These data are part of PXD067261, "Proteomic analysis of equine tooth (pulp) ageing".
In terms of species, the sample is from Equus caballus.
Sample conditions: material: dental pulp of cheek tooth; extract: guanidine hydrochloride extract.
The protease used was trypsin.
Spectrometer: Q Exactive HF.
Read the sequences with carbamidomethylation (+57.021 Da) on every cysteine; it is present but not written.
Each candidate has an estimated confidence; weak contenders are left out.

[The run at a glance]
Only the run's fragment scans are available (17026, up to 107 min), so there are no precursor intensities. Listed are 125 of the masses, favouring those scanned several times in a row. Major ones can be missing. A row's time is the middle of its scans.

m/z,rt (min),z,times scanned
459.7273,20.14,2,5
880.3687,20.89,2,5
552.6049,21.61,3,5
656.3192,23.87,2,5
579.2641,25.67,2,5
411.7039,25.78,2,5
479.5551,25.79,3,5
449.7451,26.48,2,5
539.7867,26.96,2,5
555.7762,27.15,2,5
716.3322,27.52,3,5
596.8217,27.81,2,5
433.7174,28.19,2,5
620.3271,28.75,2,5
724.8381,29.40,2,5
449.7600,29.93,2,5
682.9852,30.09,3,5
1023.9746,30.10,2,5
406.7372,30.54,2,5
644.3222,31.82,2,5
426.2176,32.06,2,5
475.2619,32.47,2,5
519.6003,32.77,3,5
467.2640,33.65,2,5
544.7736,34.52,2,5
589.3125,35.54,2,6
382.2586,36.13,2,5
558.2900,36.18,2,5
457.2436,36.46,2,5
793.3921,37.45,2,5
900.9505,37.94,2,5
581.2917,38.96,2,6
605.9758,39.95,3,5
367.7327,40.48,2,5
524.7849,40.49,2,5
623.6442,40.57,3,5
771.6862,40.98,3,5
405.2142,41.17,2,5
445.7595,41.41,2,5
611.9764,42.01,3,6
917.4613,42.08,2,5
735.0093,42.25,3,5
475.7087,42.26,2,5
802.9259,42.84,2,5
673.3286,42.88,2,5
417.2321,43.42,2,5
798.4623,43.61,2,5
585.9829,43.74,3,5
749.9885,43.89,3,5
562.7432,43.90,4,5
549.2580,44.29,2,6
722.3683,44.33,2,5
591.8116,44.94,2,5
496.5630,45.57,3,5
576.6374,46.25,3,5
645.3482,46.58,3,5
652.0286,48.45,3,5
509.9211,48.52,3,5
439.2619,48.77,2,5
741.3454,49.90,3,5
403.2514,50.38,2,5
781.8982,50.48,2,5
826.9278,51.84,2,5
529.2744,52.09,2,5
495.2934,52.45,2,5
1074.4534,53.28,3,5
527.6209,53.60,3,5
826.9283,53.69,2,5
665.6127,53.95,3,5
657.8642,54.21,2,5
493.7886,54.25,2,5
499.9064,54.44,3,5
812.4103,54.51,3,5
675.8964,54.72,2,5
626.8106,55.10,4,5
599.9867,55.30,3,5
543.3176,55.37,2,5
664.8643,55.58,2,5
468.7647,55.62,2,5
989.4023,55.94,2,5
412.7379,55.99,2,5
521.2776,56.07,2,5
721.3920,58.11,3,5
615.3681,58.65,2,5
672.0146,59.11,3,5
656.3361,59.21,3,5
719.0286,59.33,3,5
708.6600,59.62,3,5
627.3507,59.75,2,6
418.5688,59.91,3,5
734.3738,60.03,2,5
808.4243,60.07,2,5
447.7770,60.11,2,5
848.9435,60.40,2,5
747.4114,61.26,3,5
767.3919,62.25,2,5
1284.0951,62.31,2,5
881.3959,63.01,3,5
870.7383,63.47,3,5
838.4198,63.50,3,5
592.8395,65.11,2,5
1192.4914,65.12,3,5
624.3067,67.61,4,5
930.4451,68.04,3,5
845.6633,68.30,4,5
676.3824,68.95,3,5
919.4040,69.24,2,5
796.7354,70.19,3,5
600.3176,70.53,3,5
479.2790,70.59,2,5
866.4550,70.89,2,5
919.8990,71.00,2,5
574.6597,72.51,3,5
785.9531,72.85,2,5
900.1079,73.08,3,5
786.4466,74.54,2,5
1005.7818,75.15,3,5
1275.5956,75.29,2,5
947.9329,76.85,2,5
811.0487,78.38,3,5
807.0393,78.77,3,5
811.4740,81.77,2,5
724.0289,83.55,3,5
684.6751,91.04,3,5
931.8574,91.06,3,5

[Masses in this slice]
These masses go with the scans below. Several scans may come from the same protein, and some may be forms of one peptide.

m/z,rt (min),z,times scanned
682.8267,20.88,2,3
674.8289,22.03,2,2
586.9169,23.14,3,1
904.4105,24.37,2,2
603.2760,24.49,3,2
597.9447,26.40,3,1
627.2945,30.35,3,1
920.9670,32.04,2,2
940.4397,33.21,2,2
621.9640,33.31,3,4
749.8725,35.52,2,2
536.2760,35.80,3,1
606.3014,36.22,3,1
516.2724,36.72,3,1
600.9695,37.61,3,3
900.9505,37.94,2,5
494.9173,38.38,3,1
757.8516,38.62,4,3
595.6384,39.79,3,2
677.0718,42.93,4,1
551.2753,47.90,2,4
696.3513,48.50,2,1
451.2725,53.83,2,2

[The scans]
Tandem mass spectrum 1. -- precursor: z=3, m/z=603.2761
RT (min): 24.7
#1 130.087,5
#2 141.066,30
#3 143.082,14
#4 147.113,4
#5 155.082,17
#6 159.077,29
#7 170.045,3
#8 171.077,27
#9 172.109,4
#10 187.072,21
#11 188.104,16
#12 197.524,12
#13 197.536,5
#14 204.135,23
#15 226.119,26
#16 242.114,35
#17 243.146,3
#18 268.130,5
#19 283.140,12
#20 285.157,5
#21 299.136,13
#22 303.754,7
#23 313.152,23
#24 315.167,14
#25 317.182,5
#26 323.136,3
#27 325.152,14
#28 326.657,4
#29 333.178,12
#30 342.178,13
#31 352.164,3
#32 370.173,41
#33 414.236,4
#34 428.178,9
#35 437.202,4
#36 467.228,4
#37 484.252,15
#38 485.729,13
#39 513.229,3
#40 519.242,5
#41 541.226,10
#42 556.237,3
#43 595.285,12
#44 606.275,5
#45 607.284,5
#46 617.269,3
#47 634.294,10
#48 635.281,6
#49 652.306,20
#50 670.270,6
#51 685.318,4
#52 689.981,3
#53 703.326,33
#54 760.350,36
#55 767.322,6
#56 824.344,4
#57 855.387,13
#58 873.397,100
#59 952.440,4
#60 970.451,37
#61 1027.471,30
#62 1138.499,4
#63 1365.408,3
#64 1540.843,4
Possible sequences:
1) GPSGP(+15.99)QGPSGPP(+15.99)GP(+15.99)AGEEGK - about even
2) GPSGPQGP(+15.99)SGPP(+15.99)GP(+15.99)AGEEGK - less likely
Positional isomers that this scan does not fully resolve.
What each peak is (best match):
- y9, 873.397
- internal QGPS, 370.173
- y10, 970.451
- y8, 760.350
- b3, 242.114
- y7, 703.326
- y11, 1027.471
- internal GE-CO, 159.077
- internal GP(+15.99), 171.077
- y2, 204.135
- internal GE, 187.072
- b2, 155.082
- y3-H2O, 315.167
- internal GPP(+15.99)G, 325.152
- internal GP(+15.99)-CO, 143.082
- y10++, 485.729
- y9-H2O, 855.387
- b4, 299.136
- internal QGP, 283.140
- y3, 333.178
- internal P(+15.99)GP(+15.99)AGE, 541.226
- y1-NH3, 130.087
- y5, 519.242
- internal GPP(+15.99), 268.130
- y7-H2O, 685.318
- y10-H2O, 952.440
- y9++, 437.202
- y1, 147.113
- y7++, 352.164

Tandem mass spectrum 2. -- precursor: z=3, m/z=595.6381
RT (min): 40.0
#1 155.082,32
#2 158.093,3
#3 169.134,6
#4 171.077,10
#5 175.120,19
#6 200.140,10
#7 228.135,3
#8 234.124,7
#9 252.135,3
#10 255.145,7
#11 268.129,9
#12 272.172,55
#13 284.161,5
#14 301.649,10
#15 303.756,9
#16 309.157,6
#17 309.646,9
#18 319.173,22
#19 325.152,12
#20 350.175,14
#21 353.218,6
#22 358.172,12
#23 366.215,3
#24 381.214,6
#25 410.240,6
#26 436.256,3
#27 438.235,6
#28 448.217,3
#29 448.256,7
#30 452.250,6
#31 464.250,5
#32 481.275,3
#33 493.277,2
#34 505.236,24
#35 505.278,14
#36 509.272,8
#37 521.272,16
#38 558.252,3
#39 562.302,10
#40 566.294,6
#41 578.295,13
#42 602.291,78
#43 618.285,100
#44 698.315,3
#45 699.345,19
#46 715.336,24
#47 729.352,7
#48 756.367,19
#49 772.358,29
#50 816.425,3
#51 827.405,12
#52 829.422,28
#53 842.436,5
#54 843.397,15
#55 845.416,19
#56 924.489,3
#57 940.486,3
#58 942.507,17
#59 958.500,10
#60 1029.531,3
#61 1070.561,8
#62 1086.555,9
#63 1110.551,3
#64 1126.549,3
Possible sequences:
1) GPPGPVGPP(+15.99)GLAGPP(+15.99)GESGR - less likely
2) GPP(+15.99)GPVGPPGLAGPP(+15.99)GESGR - less likely
3) GPP(+15.99)GPVGPP(+15.99)GLAGPPGESGR - less likely
Positional isomers that this scan does not fully resolve.
What each peak is (best match):
- y6, 618.285
- b2, 155.082
- y8, 772.358
- b10, 829.422
- y5, 505.236
- y7, 715.336
- y3, 319.173
- y1, 175.120
- b11, 942.507
- internal PVGPP(+15.99)G, 521.272
- y9, 843.397
- b6, 505.278
- y7++, 358.172
- internal GPP(+15.99)G, 325.152
- b7, 562.302
- internal P(+15.99)G, 171.077
- internal GPP(+15.99), 268.129
- y6++, 309.646
- b13, 1070.561
- internal PP(+15.99)GLAG, 509.272
- internal PPGPV, 448.256
- b3-H2O, 234.124
- internal PP(+15.99)GL, 381.214
- b4, 309.157
- internal PP(+15.99)GLA, 452.250
- internal P(+15.99)GL, 284.161
- internal PVGPP(+15.99), 464.250
- b3, 252.135
- y1-NH3, 158.093
- y4, 448.217
- y12, 1126.549
- b11-H2O, 924.489
- y7-NH3, 698.315

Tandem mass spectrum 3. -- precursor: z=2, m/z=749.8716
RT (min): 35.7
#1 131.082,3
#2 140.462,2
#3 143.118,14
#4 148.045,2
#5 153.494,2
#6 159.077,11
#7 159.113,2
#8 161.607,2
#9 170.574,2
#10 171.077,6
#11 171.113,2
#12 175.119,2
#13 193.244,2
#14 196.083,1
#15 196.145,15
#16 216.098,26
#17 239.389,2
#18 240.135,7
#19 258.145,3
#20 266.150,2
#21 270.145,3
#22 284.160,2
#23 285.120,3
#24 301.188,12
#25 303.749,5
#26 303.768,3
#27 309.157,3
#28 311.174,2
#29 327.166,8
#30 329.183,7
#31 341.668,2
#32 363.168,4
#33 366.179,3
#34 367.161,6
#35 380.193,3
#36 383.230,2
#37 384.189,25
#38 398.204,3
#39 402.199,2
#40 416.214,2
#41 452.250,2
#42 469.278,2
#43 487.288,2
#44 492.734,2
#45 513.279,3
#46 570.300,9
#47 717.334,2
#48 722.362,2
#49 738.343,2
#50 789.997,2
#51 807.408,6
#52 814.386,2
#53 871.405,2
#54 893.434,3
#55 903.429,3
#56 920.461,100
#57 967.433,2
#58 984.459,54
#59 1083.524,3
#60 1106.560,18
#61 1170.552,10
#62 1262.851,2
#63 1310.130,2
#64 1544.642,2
Possible sequences:
1) SAGISVP(+15.99)GPM(+15.99)GPSGPR - highly likely
What each peak is:
- y10-CH4SO, 920.461
- y10, 984.459
- b3, 216.098
- y12-CH4SO, 1106.560
- a4, 301.188
- b2, 159.077
- b13, 1170.552
- y6, 570.300
- b4, 329.183
- internal GIS-H2O, 240.135
- y9-CH4SO, 807.408
- a2, 131.082
- internal GIS, 258.145
- b12, 1083.524
- b5-H2O, 398.204
- internal VP(+15.99)G, 270.145
- y5, 513.279
- y10++, 492.734
- y9, 871.405
- b5, 416.214
- y1, 175.119
- y8, 814.386
- y10-NH3, 967.433
- y7, 717.334
- b4-H2O, 311.174

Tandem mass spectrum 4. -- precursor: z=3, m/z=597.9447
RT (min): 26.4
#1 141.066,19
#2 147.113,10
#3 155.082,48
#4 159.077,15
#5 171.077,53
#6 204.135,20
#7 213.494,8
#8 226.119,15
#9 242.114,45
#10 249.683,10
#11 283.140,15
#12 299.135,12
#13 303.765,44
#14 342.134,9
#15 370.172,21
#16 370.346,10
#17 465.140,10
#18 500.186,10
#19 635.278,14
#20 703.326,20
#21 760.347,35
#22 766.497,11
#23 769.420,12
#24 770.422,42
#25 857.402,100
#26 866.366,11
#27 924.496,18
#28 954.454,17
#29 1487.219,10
Possible sequences:
1) GPSGP(+15.99)QGPSGPPGP(+15.99)AGEEGK - less likely
2) GPSGPQGP(+15.99)SGPPGP(+15.99)AGEEGK - less likely
Positional isomers that this scan does not fully resolve.
What each peak is (best match):
- y9, 857.402
- internal GP(+15.99), 171.077
- b2, 155.082
- b3, 242.114
- y8, 760.347
- internal QGPS, 370.172
- y7, 703.326
- y2, 204.135
- y10, 954.454
- internal QGP, 283.140
- b4, 299.135
- y1, 147.113

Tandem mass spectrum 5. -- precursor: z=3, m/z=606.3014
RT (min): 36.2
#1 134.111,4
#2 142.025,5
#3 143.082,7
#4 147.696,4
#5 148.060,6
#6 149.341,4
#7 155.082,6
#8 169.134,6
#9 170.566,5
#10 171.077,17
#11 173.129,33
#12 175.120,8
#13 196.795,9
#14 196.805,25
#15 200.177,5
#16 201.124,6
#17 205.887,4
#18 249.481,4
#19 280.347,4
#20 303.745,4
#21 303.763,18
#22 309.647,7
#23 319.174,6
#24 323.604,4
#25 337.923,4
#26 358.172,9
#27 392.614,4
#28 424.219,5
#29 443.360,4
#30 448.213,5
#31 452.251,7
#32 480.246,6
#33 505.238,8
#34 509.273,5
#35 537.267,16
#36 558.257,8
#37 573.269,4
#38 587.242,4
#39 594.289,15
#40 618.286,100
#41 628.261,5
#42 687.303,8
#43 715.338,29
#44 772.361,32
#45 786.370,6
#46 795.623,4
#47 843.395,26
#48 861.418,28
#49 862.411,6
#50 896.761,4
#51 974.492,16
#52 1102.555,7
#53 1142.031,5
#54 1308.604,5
Possible sequences:
1) GP(+15.99)P(+15.99)GPVGPP(+15.99)GLAGPP(+15.99)GESGR - about even
2) GPP(+15.99)GP(+15.99)VGPP(+15.99)GLAGPP(+15.99)GESGR - less likely
Positional isomers that this scan does not fully resolve.
What each peak is (best match):
- y6, 618.286
- y8, 772.361
- y7, 715.338
- b10, 861.418
- y9, 843.395
- b2, 171.077
- b6, 537.267
- b11, 974.492
- b7, 594.289
- y7++, 358.172
- y5, 505.238
- y1, 175.120
- a2, 143.082
- internal PP(+15.99)GLA, 452.251
- b13, 1102.555
- y6++, 309.647
- internal P(+15.99)P(+15.99)GPV, 480.246
- internal GP, 155.082
- y3, 319.174
- a6, 509.273
- internal P(+15.99)GPVG, 424.219
- y4, 448.213

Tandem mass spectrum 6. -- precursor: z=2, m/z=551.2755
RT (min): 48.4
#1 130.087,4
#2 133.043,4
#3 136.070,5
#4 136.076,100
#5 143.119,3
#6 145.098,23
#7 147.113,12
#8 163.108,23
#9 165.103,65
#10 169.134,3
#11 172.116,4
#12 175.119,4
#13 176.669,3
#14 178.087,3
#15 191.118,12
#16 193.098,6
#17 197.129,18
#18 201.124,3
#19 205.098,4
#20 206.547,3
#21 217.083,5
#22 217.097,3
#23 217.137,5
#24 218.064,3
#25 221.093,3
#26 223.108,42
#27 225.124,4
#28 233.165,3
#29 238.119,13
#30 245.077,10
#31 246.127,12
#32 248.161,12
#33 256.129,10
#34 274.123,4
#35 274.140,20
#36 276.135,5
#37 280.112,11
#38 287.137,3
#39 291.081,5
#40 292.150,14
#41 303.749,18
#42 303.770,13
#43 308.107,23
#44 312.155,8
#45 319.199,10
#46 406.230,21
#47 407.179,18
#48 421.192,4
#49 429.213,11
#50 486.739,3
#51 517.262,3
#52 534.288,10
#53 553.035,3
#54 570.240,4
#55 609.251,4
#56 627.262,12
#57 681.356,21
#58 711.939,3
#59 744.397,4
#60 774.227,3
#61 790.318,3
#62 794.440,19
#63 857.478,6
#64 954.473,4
Possible sequences:
1) FCLFQSATK - almost certain
What each peak is:
- b2, 308.107
- y6, 681.356
- y4, 406.230
- y7, 794.440
- y1, 147.113
- y2, 248.161
- a2, 280.112
- y5, 534.288
- y3, 319.199
- y8, 954.473
- immonium C(cam), 133.043
- b3, 421.192
- y1-NH3, 130.087
- y5-NH3, 517.262
- internal QSA, 287.137

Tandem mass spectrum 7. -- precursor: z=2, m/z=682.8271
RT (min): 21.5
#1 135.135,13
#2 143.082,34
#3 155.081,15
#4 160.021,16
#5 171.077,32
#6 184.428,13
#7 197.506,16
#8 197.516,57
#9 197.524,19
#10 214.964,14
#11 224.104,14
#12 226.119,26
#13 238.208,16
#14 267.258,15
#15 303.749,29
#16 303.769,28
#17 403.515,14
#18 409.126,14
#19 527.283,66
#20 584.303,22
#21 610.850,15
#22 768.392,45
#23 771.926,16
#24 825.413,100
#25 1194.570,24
Possible sequences:
1) GP(+15.99)SGPQGPSGPP(+15.99)GP(+15.99)K - less likely
2) GP(+15.99)SGPQGPSGP(+15.99)P(+15.99)GPK - less likely
3) GPSGP(+15.99)QGPSGPP(+15.99)GP(+15.99)K - less likely
4) GPSGP(+15.99)QGPSGP(+15.99)P(+15.99)GPK - less likely
Positional isomers that this scan does not fully resolve.
What each peak is (best match):
- y9, 825.413
- y5, 527.283
- y8, 768.392
- a2, 143.082
- b2, 171.077
- internal PQ, 226.119
- y13, 1194.570
- y6, 584.303
- internal GP, 155.081

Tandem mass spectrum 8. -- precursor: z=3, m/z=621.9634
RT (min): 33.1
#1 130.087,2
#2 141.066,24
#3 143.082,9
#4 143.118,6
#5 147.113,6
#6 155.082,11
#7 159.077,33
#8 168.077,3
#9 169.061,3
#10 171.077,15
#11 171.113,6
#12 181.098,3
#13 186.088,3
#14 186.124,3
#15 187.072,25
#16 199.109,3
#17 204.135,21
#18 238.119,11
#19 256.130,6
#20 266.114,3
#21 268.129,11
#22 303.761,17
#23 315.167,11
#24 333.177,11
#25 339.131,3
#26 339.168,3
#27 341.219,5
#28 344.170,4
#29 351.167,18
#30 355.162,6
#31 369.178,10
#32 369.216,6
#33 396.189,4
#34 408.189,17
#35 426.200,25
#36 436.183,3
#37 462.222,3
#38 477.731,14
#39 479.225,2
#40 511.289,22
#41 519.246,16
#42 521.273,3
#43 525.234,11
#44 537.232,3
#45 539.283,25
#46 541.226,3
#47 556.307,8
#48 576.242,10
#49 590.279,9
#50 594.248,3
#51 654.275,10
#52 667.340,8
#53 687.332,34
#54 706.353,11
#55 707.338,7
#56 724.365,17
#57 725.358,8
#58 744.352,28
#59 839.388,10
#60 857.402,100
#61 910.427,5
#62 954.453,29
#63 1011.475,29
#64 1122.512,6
Possible sequences:
1) GEP(+15.99)GPTGIQGPP(+15.99)GPAGEEGK - more likely than not
What each peak is:
- y9, 857.402
- y7, 687.332
- a2, 159.077
- y10, 954.453
- y11, 1011.475
- y8, 744.352
- internal P(+15.99)GPTG, 426.200
- internal P(+15.99)GPTGI, 539.283
- b2, 187.072
- y2, 204.135
- y5, 519.246
- internal P(+15.99)G, 171.077
- y10++, 477.731
- internal P(+15.99)GP, 268.129
- internal GPT-H2O, 238.119
- internal GP, 155.082
- internal P(+15.99)GPAGE, 525.234
- y3-H2O, 315.167
- y3, 333.177
- internal P(+15.99)GPT, 369.178
- y9-H2O, 839.388
- internal P(+15.99)G-CO, 143.082
- y6, 590.279
- b8-H2O, 707.338
- y1, 147.113
- internal PAGE, 355.162
- internal GI-CO, 143.118
- internal GI, 171.113
- internal GPT, 256.130
- y12-NH3, 1122.512
- internal PTGI, 369.216
- b10, 910.427
- y7++, 344.170
- internal QGPP(+15.99), 396.189
- b5-H2O, 436.183
- internal P(+15.99)GPA, 339.168
- y2-H2O, 186.124
- internal QG, 186.088
- b7-H2O, 594.248
- y4, 462.222
- internal PAGEEG, 541.226
- b6-H2O, 537.232
- b2-H2O, 169.061
- internal PT, 199.109
- b4-H2O, 339.131
- internal PT-H2O, 181.098
- y1-NH3, 130.087

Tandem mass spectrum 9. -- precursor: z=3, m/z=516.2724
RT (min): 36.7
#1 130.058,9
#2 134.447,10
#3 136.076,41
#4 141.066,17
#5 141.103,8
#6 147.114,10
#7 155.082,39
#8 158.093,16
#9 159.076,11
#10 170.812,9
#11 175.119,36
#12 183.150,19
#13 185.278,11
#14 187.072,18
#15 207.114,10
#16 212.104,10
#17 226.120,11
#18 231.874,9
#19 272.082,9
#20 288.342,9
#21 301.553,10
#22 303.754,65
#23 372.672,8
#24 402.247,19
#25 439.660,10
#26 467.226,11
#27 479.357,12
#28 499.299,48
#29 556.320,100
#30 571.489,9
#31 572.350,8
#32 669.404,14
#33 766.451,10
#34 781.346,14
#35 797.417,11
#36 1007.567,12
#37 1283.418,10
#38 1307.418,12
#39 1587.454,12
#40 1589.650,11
Possible sequences:
1) GEAGPAGP(+15.99)AGPIGPVGAR - less likely
2) GEAGP(+15.99)AGPAGPIGPVGAR - less likely
Positional isomers that this scan does not fully resolve.
What each peak is (best match):
- y6, 556.320
- y5, 499.299
- internal GP, 155.082
- y1, 175.119
- y4, 402.247
- b2, 187.072
- y1-NH3, 158.093
- b10, 781.346
- y7, 669.404
- y11, 1007.567
- internal PAGP(+15.99)AG, 467.226
- a2, 159.076
- internal AGP, 226.120
- y8, 766.451

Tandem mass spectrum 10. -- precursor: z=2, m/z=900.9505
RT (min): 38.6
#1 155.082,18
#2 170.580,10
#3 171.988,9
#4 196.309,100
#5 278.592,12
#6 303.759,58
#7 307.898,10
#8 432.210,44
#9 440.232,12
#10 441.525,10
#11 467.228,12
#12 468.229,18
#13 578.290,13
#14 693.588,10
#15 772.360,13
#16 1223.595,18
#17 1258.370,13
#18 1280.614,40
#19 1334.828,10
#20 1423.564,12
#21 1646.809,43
Possible sequences:
1) GPP(+15.99)GPVGPP(+15.99)GLAGPP(+15.99)GESGR - less likely
What each peak is:
- y18, 1646.809
- y14, 1280.614
- b2, 155.082
- y13, 1223.595
- y8, 772.360
- b7, 578.290

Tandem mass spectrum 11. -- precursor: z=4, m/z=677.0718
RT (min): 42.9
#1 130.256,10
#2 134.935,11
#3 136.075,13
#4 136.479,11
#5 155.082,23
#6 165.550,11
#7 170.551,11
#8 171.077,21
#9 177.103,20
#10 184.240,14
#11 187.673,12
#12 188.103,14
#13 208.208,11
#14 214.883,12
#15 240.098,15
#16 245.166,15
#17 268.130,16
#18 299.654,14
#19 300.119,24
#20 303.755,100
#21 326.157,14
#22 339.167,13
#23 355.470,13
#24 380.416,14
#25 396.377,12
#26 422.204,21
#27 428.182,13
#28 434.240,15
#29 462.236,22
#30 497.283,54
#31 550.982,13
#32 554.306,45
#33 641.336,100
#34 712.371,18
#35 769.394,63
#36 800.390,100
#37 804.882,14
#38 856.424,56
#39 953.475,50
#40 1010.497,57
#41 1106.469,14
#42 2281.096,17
Possible sequences:
1) GFSGLQGPP(+15.99)GPP(+15.99)GSP(+15.99)GEQGPSGASGPAGPR - less likely
What each peak is:
- y7, 641.336
- y9, 769.394
- y12, 1010.497
- y10, 856.424
- y5, 497.283
- y11, 953.475
- y6, 554.306
- internal P(+15.99)GE, 300.119
- internal GP, 155.082
- b5, 462.236
- internal P(+15.99)G, 171.077
- a2, 177.103
- y8, 712.371
- internal GPP(+15.99), 268.130
- a5, 434.240

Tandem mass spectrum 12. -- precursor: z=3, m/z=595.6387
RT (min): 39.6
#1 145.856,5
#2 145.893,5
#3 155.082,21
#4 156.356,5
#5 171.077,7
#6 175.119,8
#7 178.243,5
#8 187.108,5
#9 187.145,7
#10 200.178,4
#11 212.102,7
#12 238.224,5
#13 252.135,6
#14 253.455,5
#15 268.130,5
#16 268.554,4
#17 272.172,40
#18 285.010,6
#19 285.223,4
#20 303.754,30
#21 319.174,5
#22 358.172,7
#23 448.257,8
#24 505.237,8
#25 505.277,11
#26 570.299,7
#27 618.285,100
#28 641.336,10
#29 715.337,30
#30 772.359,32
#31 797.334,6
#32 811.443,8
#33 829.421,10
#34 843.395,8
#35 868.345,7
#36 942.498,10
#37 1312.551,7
Possible sequences:
1) GPPGPVGPP(+15.99)GLAGPP(+15.99)GESGR - more likely than not
2) GPP(+15.99)GPVGPPGLAGPP(+15.99)GESGR - less likely
Positional isomers that this scan does not fully resolve.
What each peak is (best match):
- y6, 618.285
- y8, 772.359
- y7, 715.337
- b2, 155.082
- b6, 505.277
- b11, 942.498
- b8-H2O, 641.336
- b10, 829.421
- y1, 175.119
- y9, 843.395
- y5, 505.237
- internal PPGPV, 448.257
- internal P(+15.99)G, 171.077
- y7++, 358.172
- b3, 252.135
- y3, 319.174
- internal GPP(+15.99), 268.130

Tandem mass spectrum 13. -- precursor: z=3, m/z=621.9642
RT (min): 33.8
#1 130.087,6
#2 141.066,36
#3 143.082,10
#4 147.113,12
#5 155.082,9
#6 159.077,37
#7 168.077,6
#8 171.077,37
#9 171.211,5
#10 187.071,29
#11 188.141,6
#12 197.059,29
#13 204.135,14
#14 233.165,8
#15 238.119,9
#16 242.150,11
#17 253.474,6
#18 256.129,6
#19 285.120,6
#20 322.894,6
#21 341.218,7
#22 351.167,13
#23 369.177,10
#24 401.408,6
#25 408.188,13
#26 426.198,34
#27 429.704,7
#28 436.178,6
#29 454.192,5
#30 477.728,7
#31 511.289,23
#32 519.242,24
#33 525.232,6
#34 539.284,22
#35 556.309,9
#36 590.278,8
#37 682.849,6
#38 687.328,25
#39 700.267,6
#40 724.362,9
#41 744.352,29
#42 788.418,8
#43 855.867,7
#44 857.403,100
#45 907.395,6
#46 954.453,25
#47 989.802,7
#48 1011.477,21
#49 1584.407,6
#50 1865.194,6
Possible sequences:
1) GEP(+15.99)GPTGIQGPP(+15.99)GPAGEEGK - more likely than not
What each peak is:
- y9, 857.403
- internal P(+15.99)G, 171.077
- a2, 159.077
- a5, 426.198
- b2, 187.071
- y8, 744.352
- y7, 687.328
- y10, 954.453
- y5, 519.242
- internal P(+15.99)GPTGI, 539.284
- y11, 1011.477
- y2, 204.135
- y1, 147.113
- internal IQ, 242.150
- internal P(+15.99)GPT, 369.177
- internal P(+15.99)G-CO, 143.082
- internal GPT-H2O, 238.119
- internal GP, 155.082
- y6, 590.278
- y10++, 477.728
- b5-H2O, 436.178
- internal GPT, 256.129
- internal P(+15.99)GPAGE, 525.232
- y1-NH3, 130.087
- b5, 454.192

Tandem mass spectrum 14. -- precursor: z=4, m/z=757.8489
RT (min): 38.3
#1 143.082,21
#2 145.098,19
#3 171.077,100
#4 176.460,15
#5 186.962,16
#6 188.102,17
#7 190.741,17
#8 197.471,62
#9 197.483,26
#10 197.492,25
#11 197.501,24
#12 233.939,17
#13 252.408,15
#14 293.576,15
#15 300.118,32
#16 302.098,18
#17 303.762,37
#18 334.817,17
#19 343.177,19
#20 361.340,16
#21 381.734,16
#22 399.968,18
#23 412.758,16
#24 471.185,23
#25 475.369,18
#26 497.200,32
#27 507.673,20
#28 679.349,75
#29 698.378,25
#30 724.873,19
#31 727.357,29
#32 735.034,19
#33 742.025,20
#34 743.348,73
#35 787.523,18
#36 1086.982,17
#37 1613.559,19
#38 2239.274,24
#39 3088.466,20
Possible sequences: none found

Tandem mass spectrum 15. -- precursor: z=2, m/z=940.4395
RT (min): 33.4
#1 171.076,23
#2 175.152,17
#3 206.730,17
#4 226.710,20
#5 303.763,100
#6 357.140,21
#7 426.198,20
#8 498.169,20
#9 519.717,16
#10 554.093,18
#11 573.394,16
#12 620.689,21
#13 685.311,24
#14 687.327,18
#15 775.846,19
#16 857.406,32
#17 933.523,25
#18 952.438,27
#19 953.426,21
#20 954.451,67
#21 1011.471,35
Possible sequences:
1) GEP(+15.99)GP(+15.99)TGIQGPP(+15.99)GPAGEEGK - less likely
What each peak is:
- y10, 954.451
- y11, 1011.471
- y9, 857.406
- b4, 357.140
- y7, 687.327

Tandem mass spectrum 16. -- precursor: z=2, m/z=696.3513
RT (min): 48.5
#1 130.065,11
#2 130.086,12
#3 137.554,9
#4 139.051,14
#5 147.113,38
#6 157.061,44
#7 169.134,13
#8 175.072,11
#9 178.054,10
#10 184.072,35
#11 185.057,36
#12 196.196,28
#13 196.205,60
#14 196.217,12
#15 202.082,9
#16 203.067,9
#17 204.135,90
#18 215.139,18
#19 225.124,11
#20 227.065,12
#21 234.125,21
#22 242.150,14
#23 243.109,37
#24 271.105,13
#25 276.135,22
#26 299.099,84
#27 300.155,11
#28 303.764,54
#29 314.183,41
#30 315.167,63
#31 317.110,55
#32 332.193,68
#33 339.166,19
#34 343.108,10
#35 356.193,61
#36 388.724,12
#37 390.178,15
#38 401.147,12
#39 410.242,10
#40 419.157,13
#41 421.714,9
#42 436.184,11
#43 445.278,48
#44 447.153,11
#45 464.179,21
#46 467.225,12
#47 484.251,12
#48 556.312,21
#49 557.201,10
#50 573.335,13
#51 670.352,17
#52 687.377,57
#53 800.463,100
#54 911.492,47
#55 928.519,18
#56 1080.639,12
Possible sequences:
1) (+43.01)-ASDFQLNQLQGK - highly likely
What each peak is:
- y7, 800.463
- y2, 204.135
- b3-H2O, 299.099
- y3, 332.193
- y3-NH3, 315.167
- internal QLN, 356.193
- y6, 687.377
- b3, 317.110
- y4, 445.278
- y8-NH3, 911.492
- y3-H2O, 314.183
- y1, 147.113
- internal NQ, 243.109
- internal SD-H2O, 185.057
- b2-H2O, 184.072
- internal FQ, 276.135
- y5-NH3, 556.312
- b4, 464.179
- y8, 928.519
- y6-NH3, 670.352
- internal QL, 242.150
- y5, 573.335
- y1-NH3, 130.086
- internal QLNQ, 484.251
- internal SD-CO, 175.072
- a4, 436.184
- internal SD, 203.067
- b2, 202.082

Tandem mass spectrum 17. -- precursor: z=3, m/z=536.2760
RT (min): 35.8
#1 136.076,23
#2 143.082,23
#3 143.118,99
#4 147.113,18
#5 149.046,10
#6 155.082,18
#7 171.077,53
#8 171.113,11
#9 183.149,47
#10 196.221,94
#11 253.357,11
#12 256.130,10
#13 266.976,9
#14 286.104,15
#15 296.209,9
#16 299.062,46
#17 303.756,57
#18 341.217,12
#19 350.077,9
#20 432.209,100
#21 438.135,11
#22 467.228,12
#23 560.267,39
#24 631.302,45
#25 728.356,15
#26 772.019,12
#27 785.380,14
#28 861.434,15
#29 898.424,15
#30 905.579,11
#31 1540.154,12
Possible sequences:
1) GLTGPIGP(+15.99)P(+15.99)GPAGAP(+15.99)GDK - less likely
2) GLTGP(+15.99)IGPP(+15.99)GPAGAP(+15.99)GDK - less likely
Positional isomers that this scan does not fully resolve.
What each peak is (best match):
- y4, 432.209
- a2, 143.118
- internal GP(+15.99), 171.077
- y7, 631.302
- y6, 560.267
- internal GP(+15.99)-CO, 143.082
- y1, 147.113
- internal GP, 155.082
- internal P(+15.99)GD, 286.104
- y8, 728.356
- y10, 898.424
- y9, 785.380
- internal P(+15.99)GPAGA, 467.228
- b2, 171.113
- internal TGP, 256.130

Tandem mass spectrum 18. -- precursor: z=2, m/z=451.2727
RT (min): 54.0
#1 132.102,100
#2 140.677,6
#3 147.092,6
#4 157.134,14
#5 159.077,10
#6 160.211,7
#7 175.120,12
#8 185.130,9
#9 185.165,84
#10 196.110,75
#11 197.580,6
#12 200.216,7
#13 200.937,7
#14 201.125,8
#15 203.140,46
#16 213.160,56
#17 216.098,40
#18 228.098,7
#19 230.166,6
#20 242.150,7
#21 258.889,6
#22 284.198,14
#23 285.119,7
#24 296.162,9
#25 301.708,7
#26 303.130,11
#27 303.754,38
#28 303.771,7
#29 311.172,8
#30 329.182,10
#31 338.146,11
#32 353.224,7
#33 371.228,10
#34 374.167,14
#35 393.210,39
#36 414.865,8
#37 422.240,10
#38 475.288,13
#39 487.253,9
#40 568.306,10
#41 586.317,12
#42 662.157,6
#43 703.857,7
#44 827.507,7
Possible sequences: no reliable match

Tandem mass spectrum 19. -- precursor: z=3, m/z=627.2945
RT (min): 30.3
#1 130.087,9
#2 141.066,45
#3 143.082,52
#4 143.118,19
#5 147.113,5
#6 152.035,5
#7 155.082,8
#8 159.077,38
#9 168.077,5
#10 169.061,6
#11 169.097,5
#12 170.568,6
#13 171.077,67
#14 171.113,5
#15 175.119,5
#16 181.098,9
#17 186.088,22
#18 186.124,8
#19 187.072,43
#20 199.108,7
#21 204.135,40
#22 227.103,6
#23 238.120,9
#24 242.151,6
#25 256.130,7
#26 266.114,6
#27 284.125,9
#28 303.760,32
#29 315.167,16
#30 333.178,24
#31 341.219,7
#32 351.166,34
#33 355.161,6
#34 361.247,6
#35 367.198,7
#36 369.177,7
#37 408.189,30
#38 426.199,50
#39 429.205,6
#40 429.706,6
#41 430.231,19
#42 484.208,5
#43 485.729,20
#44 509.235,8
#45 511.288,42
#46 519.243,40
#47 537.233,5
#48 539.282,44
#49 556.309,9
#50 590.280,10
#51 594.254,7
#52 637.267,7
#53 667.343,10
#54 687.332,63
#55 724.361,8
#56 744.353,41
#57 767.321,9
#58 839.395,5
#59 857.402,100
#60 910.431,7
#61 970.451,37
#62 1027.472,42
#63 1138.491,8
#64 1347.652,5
Possible sequences:
1) GEP(+15.99)GPTGIQGP(+15.99)P(+15.99)GPAGEEGK - about even
2) GEPGP(+15.99)TGIQGP(+15.99)P(+15.99)GPAGEEGK - less likely
Positional isomers that this scan does not fully resolve.
What each peak is (best match):
- y9, 857.402
- internal P(+15.99)G, 171.077
- y7, 687.332
- internal P(+15.99)G-CO, 143.082
- internal P(+15.99)GPTG, 426.199
- internal P(+15.99)GPTGI, 539.282
- b2, 187.072
- y11, 1027.472
- y8, 744.353
- y5, 519.243
- y2, 204.135
- a2, 159.077
- y10, 970.451
- y3, 333.178
- internal QG, 186.088
- y10++, 485.729
- internal GI-CO, 143.118
- y3-H2O, 315.167
- y6, 590.280
- internal PT-H2O, 181.098
- y1-NH3, 130.087
- internal GPT-H2O, 238.120
- internal GP(+15.99)P(+15.99), 284.125
- internal P(+15.99)P(+15.99)GPAG, 509.235
- internal GP, 155.082
- y2-H2O, 186.124
- internal PT, 199.108
- b7-H2O, 594.254
- b10, 910.431
- internal P(+15.99)GPT, 369.177
- internal GPT, 256.130
- internal IQ, 242.151
- internal P(+15.99)P(+15.99), 227.103
- b2-H2O, 169.061
- internal PAGE, 355.161
- y9++ 13C, 429.706
- y9++, 429.205
- y1, 147.113
- b6-H2O, 537.233
- internal PA, 169.097
- y9-H2O, 839.395
- internal PAGEE, 484.208
- internal GI, 171.113

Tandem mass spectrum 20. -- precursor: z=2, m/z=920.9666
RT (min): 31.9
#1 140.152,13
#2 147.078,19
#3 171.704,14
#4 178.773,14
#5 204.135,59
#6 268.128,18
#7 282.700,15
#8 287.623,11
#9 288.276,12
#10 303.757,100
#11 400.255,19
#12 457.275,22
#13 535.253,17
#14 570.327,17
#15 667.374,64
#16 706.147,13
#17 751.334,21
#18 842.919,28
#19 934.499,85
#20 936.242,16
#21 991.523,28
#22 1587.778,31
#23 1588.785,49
Possible sequences:
1) VGPP(+15.99)GPSGNAGPP(+15.99)GPP(+15.99)GPVGK - less likely
What each peak is:
- y10, 934.499
- y7, 667.374
- y2, 204.135
- y18 13C, 1588.785
- y18, 1587.778
- y11, 991.523
- y19++, 842.919
- y5, 457.275
- y4, 400.255
- internal GPP(+15.99), 268.128
- y6, 570.327
- internal PP(+15.99)GPP(+15.99)G, 535.253

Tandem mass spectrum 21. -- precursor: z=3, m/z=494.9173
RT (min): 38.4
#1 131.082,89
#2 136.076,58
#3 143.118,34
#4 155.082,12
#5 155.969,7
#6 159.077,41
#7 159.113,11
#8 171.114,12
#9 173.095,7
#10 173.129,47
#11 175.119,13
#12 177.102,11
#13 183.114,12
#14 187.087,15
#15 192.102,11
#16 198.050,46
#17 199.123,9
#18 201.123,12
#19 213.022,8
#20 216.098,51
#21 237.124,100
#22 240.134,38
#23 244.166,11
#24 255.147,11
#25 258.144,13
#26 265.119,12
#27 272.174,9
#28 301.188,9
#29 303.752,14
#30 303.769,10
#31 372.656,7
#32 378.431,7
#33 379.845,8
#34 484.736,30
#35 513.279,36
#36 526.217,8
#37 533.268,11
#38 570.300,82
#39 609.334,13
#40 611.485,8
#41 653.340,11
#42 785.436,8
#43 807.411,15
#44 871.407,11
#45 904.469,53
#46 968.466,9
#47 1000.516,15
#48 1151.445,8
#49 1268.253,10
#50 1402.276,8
Relative to scan 3, the neutral mass is about 16.00 Da lighter. Recurring here: that scan's b2, b3, y1, y5, y6 and y9. Shifted by that mass, divided by the ion's charge: scan 3's y10 to 968.466, y10++ to 484.736.
Possible sequences:
1) SAGISVPGPM(+15.99)GPSGPR - almost certain
What each peak is:
- a2, 131.082
- y6, 570.300
- y10-CH4SO, 904.469
- b3, 216.098
- b2, 159.077
- internal GIS-H2O, 240.134
- y5, 513.279
- y10++, 484.736
- y9-CH4SO, 807.411
- internal GIS, 258.144
- y1, 175.119
- y9, 871.407
- y7-CH4SO, 653.340
- y2-NH3, 255.147
- y10, 968.466
- y2, 272.174

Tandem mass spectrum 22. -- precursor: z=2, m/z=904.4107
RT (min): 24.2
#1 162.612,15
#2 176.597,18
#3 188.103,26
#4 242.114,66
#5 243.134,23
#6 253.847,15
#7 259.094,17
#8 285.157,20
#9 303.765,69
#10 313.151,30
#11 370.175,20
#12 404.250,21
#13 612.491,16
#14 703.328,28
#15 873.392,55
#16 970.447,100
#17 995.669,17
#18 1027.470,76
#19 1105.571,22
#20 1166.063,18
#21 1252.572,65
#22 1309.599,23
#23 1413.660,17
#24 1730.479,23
Possible sequences:
1) GPSGP(+15.99)QGPSGPP(+15.99)GP(+15.99)AGEEGK - less likely
2) GPSGPQGP(+15.99)SGPP(+15.99)GP(+15.99)AGEEGK - less likely
Positional isomers that this scan does not fully resolve.
What each peak is (best match):
- y10, 970.447
- y11, 1027.470
- b3, 242.114
- y9, 873.392
- y7, 703.328
- internal QGPS, 370.175
- internal EE, 259.094

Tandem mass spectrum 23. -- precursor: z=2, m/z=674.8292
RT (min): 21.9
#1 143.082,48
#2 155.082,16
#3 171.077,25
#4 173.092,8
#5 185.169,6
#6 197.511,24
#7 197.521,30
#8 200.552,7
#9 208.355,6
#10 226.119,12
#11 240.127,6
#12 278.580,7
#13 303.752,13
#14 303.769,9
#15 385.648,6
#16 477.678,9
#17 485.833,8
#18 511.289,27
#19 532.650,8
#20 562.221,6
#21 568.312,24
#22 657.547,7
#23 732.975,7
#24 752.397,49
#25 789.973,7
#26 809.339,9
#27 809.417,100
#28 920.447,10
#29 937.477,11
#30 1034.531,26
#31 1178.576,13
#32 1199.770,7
Possible sequences:
1) GP(+15.99)SGPQGPSGPP(+15.99)GPK - more likely than not
What each peak is:
- y9, 809.417
- y8, 752.397
- a2, 143.082
- y5, 511.289
- y11, 1034.531
- b2, 171.077
- y6, 568.312
- internal GP, 155.082
- y13, 1178.576
- internal PQ, 226.119
- y10, 937.477
- y10-NH3, 920.447

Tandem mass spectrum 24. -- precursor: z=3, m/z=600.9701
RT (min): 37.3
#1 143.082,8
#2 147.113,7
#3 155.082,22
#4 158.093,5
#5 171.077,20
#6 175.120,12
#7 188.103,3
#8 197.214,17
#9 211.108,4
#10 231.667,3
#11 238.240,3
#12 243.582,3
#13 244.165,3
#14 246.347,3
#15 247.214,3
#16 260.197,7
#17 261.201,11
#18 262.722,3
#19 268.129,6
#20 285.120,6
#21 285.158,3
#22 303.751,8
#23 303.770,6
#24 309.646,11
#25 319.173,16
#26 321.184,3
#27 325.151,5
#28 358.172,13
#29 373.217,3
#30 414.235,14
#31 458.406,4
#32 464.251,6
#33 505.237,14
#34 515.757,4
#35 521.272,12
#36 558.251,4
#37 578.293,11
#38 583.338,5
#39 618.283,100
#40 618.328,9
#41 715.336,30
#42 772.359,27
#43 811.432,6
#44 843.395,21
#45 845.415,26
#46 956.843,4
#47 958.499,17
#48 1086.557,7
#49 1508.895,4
Possible sequences:
1) GPP(+15.99)GPVGPP(+15.99)GLAGPP(+15.99)GESGR - more likely than not
What each peak is:
- y6, 618.283
- y7, 715.336
- y8, 772.359
- b10, 845.415
- b2, 155.082
- y9, 843.395
- internal P(+15.99)G, 171.077
- b11, 958.499
- y3, 319.173
- y5, 505.237
- y7++, 358.172
- b6, 521.272
- y1, 175.120
- b7, 578.293
- y6++, 309.646
- internal P(+15.99)G-CO, 143.082
- b13, 1086.557
- internal PP(+15.99)GPV, 464.251
- b3, 268.129
- y1-NH3, 158.093
- b4, 325.151
- internal PP(+15.99), 211.108

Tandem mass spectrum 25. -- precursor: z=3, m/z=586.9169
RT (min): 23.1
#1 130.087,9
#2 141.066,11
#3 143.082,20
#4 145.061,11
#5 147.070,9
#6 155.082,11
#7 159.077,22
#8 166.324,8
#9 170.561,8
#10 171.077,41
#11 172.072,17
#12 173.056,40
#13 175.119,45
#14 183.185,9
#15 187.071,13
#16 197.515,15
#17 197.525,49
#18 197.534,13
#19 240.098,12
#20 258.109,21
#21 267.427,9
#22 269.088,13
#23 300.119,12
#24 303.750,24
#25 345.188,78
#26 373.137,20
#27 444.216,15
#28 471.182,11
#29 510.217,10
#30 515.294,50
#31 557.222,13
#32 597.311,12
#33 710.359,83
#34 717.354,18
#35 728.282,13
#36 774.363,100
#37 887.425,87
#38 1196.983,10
Possible sequences:
1) GEP(+15.99)GSP(+15.99)GENGAP(+15.99)GQMGP(+15.99)R - less likely
2) GEP(+15.99)GSP(+15.99)GENGAPGQM(+15.99)GP(+15.99)R - less likely
Positional isomers that this scan does not fully resolve.
What each peak is (best match):
- y7, 774.363
- y3, 345.188
- y1, 175.119
- a2, 159.077
- internal P(+15.99)GS, 258.109
- b6, 557.222
- b2, 187.071
- internal P(+15.99)GS-H2O, 240.098
- b3, 300.119
- internal P(+15.99)GENG, 471.182

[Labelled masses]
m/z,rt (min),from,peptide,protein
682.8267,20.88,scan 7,GP(+15.99)SGPQGPSGPP(+15.99)GP(+15.99)K (only a guess),"COL1A1, if the peptide is right"
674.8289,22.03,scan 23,GP(+15.99)SGPQGPSGPP(+15.99)GPK (uncertain),"COL1A1, if the peptide is right"
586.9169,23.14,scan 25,GEP(+15.99)GSP(+15.99)GENGAP(+15.99)GQMGP(+15.99)R (only a guess),"COL1A1, if the peptide is right"
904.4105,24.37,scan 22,GPSGP(+15.99)QGPSGPP(+15.99)GP(+15.99)AGEEGK (only a guess),"a variant or close relative of COL1A1, if the peptide is right"
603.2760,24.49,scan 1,GPSGP(+15.99)QGPSGPP(+15.99)GP(+15.99)AGEEGK (uncertain),"a variant or close relative of COL1A1, if the peptide is right"
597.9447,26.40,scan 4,GPSGP(+15.99)QGPSGPPGP(+15.99)AGEEGK (only a guess),"a variant or close relative of COL1A1, if the peptide is right"
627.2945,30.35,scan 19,GEP(+15.99)GPTGIQGP(+15.99)P(+15.99)GPAGEEGK (uncertain),"COL1A1, if the peptide is right"
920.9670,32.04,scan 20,VGPP(+15.99)GPSGNAGPP(+15.99)GPP(+15.99)GPVGK (only a guess),"COL1A1, if the peptide is right"
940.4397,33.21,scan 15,GEP(+15.99)GP(+15.99)TGIQGPP(+15.99)GPAGEEGK (only a guess),"COL1A1, if the peptide is right"
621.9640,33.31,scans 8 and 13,GEP(+15.99)GPTGIQGPP(+15.99)GPAGEEGK (uncertain),"COL1A1, if the peptide is right"
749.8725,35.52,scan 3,SAGISVP(+15.99)GPM(+15.99)GPSGPR,COL1A1
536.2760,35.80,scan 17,GLTGPIGP(+15.99)P(+15.99)GPAGAP(+15.99)GDK (only a guess),"COL1A1, if the peptide is right"
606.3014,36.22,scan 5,GP(+15.99)P(+15.99)GPVGPP(+15.99)GLAGPP(+15.99)GESGR (only a guess),"COL1A1, if the peptide is right"
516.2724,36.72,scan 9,GEAGPAGP(+15.99)AGPIGPVGAR (only a guess),"COL1A1, if the peptide is right"
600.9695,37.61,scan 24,GPP(+15.99)GPVGPP(+15.99)GLAGPP(+15.99)GESGR (uncertain),"COL1A1, if the peptide is right"
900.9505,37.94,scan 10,GPP(+15.99)GPVGPP(+15.99)GLAGPP(+15.99)GESGR (only a guess),"COL1A1, if the peptide is right"
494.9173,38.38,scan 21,SAGISVPGPM(+15.99)GPSGPR,COL1A1
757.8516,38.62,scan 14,unknown,-
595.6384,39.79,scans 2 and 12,GPPGPVGPP(+15.99)GLAGPP(+15.99)GESGR (uncertain),"COL1A1, if the peptide is right"
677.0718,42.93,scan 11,GFSGLQGPP(+15.99)GPP(+15.99)GSP(+15.99)GEQGPSGASGPAGPR (only a guess),"COL1A1, if the peptide is right"
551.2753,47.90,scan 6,FCLFQSATK,TF
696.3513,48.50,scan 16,(+43.01)-ASDFQLNQLQGK,a variant or close relative of TF
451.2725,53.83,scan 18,unknown,-

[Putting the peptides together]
- Scans 6 and 16: 2 peptides of Serotransferrin (TF, P27425) or of its close relatives.